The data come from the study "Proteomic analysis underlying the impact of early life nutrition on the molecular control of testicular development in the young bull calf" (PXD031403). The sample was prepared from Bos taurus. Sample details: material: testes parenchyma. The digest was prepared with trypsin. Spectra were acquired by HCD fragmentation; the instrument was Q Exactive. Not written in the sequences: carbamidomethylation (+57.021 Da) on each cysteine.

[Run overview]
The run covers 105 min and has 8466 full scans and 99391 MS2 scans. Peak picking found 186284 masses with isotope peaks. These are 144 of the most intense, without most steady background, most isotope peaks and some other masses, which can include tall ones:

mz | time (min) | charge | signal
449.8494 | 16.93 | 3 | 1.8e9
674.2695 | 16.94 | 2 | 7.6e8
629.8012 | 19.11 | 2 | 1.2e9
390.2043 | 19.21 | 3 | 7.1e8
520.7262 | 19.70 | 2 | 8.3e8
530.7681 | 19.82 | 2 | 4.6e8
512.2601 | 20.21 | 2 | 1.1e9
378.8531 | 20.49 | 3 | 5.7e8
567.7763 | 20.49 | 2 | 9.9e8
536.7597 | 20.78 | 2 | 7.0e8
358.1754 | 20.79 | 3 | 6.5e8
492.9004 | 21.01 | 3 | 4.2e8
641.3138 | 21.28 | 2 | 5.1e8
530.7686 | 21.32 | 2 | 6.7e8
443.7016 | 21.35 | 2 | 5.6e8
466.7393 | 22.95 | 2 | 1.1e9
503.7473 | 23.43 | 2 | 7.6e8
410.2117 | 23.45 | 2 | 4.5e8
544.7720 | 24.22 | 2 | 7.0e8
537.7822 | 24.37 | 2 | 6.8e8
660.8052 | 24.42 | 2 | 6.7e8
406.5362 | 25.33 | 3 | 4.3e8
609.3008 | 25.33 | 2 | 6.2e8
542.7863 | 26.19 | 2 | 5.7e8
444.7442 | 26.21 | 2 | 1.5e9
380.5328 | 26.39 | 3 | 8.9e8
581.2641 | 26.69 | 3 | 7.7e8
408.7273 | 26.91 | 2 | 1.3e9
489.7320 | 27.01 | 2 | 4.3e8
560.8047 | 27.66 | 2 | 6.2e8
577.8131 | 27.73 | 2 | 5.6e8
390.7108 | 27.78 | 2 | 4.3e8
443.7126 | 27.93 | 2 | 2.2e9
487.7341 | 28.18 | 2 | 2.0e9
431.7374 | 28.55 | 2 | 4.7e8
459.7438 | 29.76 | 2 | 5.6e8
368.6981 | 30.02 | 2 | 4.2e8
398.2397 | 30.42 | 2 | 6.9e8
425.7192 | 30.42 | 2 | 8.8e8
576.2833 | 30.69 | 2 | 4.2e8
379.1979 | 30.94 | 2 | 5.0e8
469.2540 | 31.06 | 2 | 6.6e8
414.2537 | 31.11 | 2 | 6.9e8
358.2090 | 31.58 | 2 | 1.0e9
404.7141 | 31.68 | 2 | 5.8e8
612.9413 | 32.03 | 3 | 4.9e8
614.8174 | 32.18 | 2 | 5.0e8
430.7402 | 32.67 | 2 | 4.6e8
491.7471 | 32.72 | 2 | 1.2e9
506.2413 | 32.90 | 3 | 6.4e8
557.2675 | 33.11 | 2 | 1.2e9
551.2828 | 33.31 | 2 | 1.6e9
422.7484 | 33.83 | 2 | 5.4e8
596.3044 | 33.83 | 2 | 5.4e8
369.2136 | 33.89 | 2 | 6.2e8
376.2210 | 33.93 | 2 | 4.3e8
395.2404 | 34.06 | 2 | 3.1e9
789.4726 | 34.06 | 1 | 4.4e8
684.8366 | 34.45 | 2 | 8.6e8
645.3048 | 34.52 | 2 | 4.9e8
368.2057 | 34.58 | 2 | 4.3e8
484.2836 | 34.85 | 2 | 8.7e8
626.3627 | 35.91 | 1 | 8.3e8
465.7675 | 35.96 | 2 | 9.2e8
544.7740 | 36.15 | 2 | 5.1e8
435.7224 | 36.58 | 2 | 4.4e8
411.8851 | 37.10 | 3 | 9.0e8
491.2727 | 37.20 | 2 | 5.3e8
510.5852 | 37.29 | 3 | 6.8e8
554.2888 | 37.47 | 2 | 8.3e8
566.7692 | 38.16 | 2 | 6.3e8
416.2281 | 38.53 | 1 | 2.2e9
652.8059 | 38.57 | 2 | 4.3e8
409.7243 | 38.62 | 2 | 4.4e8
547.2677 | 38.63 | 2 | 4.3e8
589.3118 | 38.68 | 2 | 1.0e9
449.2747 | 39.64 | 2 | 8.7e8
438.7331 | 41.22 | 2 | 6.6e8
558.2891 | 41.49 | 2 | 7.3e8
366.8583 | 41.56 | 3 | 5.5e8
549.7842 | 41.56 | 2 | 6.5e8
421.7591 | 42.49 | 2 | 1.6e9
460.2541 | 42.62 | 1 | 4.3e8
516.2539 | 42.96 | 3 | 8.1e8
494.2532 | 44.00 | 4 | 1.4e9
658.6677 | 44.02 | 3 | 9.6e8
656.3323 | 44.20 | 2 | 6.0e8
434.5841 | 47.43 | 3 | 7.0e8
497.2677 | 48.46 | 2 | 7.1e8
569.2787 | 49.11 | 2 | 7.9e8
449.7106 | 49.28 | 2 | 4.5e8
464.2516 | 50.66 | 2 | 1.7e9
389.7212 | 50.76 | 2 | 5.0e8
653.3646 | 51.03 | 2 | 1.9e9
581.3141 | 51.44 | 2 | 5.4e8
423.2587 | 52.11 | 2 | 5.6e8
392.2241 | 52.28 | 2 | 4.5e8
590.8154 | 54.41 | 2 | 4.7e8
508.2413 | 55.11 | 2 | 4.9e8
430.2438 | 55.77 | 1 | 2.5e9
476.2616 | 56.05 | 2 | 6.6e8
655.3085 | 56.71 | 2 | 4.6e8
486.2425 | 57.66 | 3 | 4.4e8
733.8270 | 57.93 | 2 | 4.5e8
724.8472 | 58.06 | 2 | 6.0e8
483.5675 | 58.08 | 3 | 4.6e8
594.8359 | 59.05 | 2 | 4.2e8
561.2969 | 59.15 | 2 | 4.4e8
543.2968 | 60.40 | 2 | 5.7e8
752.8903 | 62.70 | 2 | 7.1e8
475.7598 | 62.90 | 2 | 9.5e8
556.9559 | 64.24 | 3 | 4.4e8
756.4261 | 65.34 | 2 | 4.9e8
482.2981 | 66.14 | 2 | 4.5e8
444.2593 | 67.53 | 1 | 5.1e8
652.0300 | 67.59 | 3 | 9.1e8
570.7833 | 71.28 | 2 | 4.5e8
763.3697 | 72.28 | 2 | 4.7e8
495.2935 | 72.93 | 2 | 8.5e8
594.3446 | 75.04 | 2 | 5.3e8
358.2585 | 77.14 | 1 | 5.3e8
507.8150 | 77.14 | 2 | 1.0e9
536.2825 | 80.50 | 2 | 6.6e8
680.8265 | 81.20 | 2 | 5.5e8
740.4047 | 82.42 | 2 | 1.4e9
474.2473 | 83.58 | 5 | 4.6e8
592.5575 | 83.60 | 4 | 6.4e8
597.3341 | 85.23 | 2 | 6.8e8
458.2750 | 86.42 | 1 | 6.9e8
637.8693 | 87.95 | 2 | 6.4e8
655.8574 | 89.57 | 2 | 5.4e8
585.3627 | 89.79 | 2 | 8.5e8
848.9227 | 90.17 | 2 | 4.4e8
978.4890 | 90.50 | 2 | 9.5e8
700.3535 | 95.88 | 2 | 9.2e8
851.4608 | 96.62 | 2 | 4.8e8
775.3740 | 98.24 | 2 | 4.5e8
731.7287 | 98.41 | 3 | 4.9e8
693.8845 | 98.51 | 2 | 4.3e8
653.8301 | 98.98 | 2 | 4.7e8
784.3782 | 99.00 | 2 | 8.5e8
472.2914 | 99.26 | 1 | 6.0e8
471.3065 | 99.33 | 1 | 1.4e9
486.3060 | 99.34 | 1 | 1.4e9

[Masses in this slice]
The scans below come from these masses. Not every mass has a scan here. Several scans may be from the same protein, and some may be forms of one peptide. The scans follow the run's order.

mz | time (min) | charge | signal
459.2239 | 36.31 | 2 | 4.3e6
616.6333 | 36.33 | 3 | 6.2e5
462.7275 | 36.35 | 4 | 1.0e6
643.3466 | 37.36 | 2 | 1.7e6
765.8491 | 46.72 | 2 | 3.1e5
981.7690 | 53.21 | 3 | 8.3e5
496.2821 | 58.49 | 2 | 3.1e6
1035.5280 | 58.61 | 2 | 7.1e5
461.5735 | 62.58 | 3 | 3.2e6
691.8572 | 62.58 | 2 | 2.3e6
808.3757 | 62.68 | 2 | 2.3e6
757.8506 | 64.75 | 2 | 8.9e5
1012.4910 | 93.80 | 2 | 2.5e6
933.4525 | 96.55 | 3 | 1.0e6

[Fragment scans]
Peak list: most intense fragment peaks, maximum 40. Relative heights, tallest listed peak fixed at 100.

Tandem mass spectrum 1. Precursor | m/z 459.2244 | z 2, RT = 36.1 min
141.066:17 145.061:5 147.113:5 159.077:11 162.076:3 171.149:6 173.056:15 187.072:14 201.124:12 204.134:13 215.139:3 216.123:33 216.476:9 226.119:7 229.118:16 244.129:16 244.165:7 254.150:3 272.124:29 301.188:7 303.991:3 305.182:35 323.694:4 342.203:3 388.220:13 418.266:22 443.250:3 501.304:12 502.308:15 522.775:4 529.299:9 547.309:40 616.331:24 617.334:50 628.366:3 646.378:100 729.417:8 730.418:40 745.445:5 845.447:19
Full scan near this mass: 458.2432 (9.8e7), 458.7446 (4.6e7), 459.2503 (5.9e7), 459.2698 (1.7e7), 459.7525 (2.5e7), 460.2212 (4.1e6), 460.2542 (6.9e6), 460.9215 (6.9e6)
Fragment matches: nothing assigned
Shortlist: unassigned
Seems to contain ions of: DGVVEITGK/2 at m/z 459.25, with y1 147.113, b2 173.056, y2 204.134, b3 272.124, y3 305.182, y4 418.266, y5 547.309, y6 646.378, y7 745.445

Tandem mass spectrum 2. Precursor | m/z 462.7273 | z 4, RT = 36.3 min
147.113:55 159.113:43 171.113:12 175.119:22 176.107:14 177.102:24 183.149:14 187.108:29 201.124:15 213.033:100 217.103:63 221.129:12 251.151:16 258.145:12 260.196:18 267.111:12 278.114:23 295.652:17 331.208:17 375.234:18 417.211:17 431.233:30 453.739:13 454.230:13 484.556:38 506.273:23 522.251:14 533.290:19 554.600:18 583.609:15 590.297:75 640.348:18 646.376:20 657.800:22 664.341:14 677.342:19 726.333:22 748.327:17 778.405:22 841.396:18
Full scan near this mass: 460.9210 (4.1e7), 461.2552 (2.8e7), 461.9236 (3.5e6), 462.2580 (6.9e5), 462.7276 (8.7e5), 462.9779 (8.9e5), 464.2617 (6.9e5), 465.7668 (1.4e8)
Fragment matches:
y5 590.297
y1 147.113
a2 159.113
y13+++ 484.556
b2 187.108
y13++ 726.333
y12++ 657.800
y8 841.396
y15+++ 554.600
y5++ 295.652
y16+++ 583.609
y14+++ 522.251
Shortlist:
* VSPLHEACLGGHPSCVK (99%)
Protein: Ankyrin repeat and SOCS box containing 9 (ASB9, E1BKE5)

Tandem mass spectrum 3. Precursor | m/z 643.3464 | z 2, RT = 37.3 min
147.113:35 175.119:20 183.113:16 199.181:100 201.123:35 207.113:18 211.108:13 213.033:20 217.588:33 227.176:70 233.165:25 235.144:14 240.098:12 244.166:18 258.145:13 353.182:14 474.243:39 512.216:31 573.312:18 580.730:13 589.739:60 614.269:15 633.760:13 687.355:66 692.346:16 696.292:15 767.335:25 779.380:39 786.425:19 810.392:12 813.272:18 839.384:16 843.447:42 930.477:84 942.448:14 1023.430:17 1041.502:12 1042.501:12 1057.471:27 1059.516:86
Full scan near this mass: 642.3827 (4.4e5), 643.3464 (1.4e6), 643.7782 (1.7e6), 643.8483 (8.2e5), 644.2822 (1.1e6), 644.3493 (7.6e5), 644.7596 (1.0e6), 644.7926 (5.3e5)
Fragment matches:
a2 199.181
y10 1059.516
y9 930.477
b2 227.176
y6 687.355
y8 843.447
y4 474.243
y1 175.119
y7 786.425
y5 573.312
y10-NH3 1042.501
y10-H2O 1041.502
Shortlist:
* LLESGVNVNQGR (99%)
Protein: Ankyrin repeat and SOCS box containing 9 (ASB9, E1BKE5)

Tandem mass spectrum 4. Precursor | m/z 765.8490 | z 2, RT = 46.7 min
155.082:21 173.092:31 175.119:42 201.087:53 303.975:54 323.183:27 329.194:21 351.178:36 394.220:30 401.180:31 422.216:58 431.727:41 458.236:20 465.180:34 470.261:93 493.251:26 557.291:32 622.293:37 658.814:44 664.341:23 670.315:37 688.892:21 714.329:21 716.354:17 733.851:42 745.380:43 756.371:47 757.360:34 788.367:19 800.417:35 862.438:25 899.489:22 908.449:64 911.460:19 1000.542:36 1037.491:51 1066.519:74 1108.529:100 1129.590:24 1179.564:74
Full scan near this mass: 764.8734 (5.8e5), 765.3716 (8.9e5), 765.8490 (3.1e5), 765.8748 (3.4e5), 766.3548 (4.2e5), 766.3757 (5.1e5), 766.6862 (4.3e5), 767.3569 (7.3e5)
Fragment matches:
y10 1066.519
precursor-CH4SO++ 733.851
y1 175.119
y6 670.315
b4 465.180
b4-CH4SO 401.180
y3 329.194
y4 458.236
Shortlist:
* YPGM[+15.9949]PDLAPDEPGR (90%)
Protein: Paraoxonase (PON3, Q1JQD3)
Likely co-fragmented peptide: VGGHAAEYGAEALER/2 at m/z 765.37, with b4 351.178, b5 422.216, b6 493.251, b7 622.293, y7 745.380, y8 908.449, y9 1037.491, y10 1108.529, y11 1179.564

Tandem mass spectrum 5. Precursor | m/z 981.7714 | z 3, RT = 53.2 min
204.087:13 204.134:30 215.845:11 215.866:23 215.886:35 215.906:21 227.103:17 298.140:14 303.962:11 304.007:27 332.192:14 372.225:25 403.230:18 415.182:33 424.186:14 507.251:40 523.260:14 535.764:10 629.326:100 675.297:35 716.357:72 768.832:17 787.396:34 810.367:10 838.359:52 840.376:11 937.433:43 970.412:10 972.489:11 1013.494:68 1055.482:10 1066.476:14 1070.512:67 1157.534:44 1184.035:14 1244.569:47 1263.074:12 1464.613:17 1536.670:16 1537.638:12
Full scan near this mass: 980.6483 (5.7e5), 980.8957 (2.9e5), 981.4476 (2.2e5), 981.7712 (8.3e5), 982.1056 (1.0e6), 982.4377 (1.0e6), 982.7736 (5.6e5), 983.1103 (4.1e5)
Fragment matches:
y6 629.326
y7 716.357
y10 1013.494
y11 1070.512
b7 838.359
y13 1244.569
y12 1157.534
b8 937.433
y10++ 507.251
b6 675.297
y8 787.396
b4 415.182
y2 204.134
y4 403.230
internal PE 227.103
b15 1536.670
internal PEA 298.140
b9 1066.476
internal PYY 424.186
y3 332.192
a7 810.367
y11++ 535.764
Shortlist:
* LGEDPYYVENGGGQGYSSGPEASPEAQGK (99%)
Protein: CD34 molecule (CD34, A0A3Q1LL53)

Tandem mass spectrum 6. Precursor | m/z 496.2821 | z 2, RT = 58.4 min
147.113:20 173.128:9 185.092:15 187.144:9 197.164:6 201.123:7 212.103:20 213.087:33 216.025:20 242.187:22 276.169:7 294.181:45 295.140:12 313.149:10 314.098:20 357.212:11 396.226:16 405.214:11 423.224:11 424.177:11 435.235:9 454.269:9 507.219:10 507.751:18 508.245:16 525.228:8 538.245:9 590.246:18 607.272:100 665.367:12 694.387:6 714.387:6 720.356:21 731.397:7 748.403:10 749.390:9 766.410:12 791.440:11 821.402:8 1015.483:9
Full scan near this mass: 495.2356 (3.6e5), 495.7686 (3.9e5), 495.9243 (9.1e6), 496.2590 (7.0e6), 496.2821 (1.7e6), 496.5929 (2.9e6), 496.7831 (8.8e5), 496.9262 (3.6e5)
Fragment matches:
b2 242.187
y1 147.113
b7++ 423.224
b3 357.212
b6 731.397
b6-NH3 714.387
Shortlist:
* IKDNLFNK (65%)
* LSPSLHPQL (10%)
Protein: RNA-directed DNA polymerase (A0ABI0P1R5), if the peptide is right

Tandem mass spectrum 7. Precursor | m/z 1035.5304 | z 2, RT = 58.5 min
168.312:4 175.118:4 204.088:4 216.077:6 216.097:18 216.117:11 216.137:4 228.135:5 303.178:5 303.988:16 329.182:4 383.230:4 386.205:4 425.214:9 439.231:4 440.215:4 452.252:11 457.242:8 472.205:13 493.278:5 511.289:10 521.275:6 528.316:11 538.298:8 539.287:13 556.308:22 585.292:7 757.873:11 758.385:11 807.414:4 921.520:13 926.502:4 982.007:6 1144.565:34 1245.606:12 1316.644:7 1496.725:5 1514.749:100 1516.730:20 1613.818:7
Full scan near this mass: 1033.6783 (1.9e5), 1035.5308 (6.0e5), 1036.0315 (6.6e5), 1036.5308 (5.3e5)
Fragment matches:
y15 1514.749
y11 1144.565
b6 556.308
internal SQ 216.097
b6-NH3 539.287
y12 1245.606
y15++ 757.873
a6 528.316
b5 457.242
b6-H2O 538.298
y16 1613.818
y13 1316.644
y15-H2O 1496.725
internal QV 228.135
y3 303.178
b5-H2O 439.231
y16++ 807.414
y1 175.118
b5-NH3 440.215
b4 329.182
internal GLSQ 386.205
b10 926.502
Shortlist:
* AGLSQVPTATPQSLETGEGAR (90%)
Protein: Double PHD fingers 3 (DPF3, A0ABI0P5R0)

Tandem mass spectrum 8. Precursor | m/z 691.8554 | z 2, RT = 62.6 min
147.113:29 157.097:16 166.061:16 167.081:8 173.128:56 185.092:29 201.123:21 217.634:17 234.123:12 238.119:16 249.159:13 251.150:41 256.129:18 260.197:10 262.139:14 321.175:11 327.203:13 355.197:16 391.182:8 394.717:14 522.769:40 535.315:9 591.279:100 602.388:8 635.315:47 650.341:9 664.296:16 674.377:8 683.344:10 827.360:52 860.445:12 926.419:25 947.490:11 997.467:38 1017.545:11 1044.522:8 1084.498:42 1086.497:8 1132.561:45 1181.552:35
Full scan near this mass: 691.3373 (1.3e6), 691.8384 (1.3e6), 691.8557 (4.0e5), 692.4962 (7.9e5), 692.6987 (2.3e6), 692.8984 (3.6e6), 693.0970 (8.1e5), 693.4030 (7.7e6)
Fragment matches:
y10++ 635.315
y9 1132.561
b2 251.150
y1 147.113
y8 1017.545
y2 260.197
precursor-NH3++ 683.344
y5 602.388
Shortlist:
* IHDNWDLTQLK (99%)
Protein: Paraoxonase (PON3, Q1JQD3)
Likely co-fragmented peptide: SLPSAVYCIEDK/2 at m/z 691.34, with b2 201.123, y2 262.139, y3 391.182, y5 664.296, y6 827.360, y8 997.467, y9 1084.498, y10 1181.552

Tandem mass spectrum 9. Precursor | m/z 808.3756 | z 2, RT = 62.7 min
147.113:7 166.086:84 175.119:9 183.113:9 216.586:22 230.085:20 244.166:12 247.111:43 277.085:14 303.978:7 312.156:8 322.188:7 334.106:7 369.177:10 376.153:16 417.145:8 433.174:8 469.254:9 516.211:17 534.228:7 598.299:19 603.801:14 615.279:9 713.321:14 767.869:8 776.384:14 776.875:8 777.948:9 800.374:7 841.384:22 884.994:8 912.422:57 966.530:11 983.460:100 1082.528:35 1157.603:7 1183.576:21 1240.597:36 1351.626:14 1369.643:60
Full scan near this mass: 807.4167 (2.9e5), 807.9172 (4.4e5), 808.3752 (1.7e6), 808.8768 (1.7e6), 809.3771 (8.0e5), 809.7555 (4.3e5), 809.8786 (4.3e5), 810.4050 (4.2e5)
Fragment matches:
y8 983.460
y12 1369.643
y7 912.422
b2 247.111
y11 1240.597
y9 1082.528
y6 841.384
y10 1183.576
y4 598.299
b5-H2O 516.211
b3 376.153
y12-H2O 1351.626
internal M[+15.9949]E 277.085
y5 713.321
b4-CH4SO 369.177
b2-CH4SO 183.113
b6-H2O 615.279
y1 175.119
y3 469.254
b3-CH4SO 312.156
b4 433.174
y2 322.188
internal M[+15.9949]EG 334.106
b5 534.228
Shortlist:
* VM[+15.9949]EGTVAAQDEFFR (99%)
Protein: Tyrosine-protein kinase CSK (CSK, Q0VBZ0)

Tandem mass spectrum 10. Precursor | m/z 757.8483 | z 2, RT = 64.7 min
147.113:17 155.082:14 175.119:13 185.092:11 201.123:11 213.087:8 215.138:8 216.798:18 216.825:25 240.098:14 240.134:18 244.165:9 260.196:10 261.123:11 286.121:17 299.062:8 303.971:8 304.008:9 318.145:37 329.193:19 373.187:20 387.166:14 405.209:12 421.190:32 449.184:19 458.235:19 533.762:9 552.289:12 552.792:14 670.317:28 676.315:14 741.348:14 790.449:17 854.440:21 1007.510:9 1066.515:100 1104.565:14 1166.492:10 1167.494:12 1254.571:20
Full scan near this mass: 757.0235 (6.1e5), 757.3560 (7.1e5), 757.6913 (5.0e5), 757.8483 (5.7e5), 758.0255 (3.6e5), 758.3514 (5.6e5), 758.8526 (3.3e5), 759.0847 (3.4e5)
Relative to scan 4, this peptide measures about 16.00 Da lighter. The peaks in common include scan 4's y1, y3, y4, y6 and y10. Shifted by that mass: that scan's b4 to 449.184.
Fragment matches:
y10 1066.515
b3 318.145
a4 421.190
y6 670.317
y8 854.440
y12 1254.571
b4 449.184
y3 329.193
y4 458.235
internal PGM 286.121
y13++ 676.315
y7 741.348
internal PG 155.082
y1 175.119
internal PD-CO 185.092
b2 261.123
y10++ 533.762
internal PD 213.087
Shortlist:
* YPGMPDLAPDEPGR (99%)
Protein: Paraoxonase (PON3, Q1JQD3)

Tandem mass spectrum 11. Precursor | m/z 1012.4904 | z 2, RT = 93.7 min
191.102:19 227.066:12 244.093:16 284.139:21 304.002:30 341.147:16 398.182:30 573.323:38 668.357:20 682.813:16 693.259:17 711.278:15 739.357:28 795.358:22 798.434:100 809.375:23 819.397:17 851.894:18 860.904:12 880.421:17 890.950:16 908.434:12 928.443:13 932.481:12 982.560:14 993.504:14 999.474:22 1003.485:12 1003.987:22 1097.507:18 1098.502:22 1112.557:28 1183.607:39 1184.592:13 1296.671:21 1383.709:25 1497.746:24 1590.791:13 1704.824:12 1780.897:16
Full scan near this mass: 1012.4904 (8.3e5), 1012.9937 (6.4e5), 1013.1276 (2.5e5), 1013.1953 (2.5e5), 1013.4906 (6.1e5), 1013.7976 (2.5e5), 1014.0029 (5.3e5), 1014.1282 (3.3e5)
Fragment matches:
y12 1183.607
internal PWN 398.182
y11 1112.557
y14 1383.709
y15 1497.746
b15-H2O++ 795.358
y10 999.474
precursor-NH3++ 1003.987
y13 1296.671
internal PW 284.139
y2 191.102
b16-H2O++ 851.894
b2 244.093
y17++ 890.950
b3 341.147
y17 1780.897
b6-NH3 711.278
y9 928.443
b17-H2O++ 908.434
precursor-H2O++ 1003.485
b2-NH3 227.066
b16++ 860.904
Shortlist:
* QDPWNSLALADSHGDIITA (99%)
Protein: Transcription factor GATA-4 (GATA4, F1N551)

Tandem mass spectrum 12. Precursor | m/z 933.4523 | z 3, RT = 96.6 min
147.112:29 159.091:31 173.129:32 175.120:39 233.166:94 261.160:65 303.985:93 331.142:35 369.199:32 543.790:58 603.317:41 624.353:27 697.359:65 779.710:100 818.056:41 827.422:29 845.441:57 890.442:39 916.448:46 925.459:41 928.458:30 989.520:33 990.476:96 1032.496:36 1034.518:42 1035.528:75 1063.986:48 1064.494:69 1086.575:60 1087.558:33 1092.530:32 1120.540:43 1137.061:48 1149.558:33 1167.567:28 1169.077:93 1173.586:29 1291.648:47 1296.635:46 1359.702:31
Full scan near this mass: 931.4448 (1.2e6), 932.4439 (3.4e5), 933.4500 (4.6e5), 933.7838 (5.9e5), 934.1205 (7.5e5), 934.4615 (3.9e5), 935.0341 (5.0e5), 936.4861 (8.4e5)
Fragment matches:
y18++ 990.476
a2 233.166
y21++ 1169.077
y19++ isotope 1064.494
b2 261.160
y10 1086.575
y10++ 543.790
y21-CH4SO++ 1137.061
y19++ 1063.986
y20++ 1120.540
y8 890.442
y1 175.120
y9 989.520
y3 369.199
immonium W 159.091
y12 1359.702
y6 624.353
Shortlist:
* LFSNPLM[+15.9949]GDFVSDWSPVHEAAIHGR (99%)
Protein: Ankyrin repeat and SOCS box containing 9 (ASB9, E1BKE5)

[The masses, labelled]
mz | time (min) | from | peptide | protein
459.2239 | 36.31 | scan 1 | not assigned | -
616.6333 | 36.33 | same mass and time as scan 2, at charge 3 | VSPLHEACLGGHPSCVK | ASB9
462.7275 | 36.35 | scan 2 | VSPLHEACLGGHPSCVK | ASB9
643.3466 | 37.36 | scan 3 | LLESGVNVNQGR | ASB9
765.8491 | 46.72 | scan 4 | YPGM[+15.9949]PDLAPDEPGR | PON3
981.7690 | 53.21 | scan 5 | LGEDPYYVENGGGQGYSSGPEASPEAQGK | CD34
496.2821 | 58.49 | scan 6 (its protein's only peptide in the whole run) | IKDNLFNK (uncertain) | RNA-directed DNA polymerase (A0ABI0P1R5), if the peptide is right (rests on one peptide)
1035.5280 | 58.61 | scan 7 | AGLSQVPTATPQSLETGEGAR | DPF3
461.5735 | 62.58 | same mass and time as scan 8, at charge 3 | IHDNWDLTQLK | PON3
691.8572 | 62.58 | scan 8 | IHDNWDLTQLK | PON3
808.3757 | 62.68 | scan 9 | VM[+15.9949]EGTVAAQDEFFR | CSK
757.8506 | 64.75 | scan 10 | YPGMPDLAPDEPGR | PON3
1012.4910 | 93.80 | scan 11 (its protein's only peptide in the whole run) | QDPWNSLALADSHGDIITA | GATA4 (rests on one peptide)
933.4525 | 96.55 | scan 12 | LFSNPLM[+15.9949]GDFVSDWSPVHEAAIHGR | ASB9

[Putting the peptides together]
- Scans 2, 3 and 12: 3 peptides of Ankyrin repeat and SOCS box containing 9 (ASB9, E1BKE5). These scans cover residues 18-42, 64-80 and 180-191 of its 287 residues.
- Scans 4, 8 and 10: 2 peptides of Paraoxonase (PON3, Q1JQD3). These scans cover residues 71-84 and 249-259 of its 354 residues.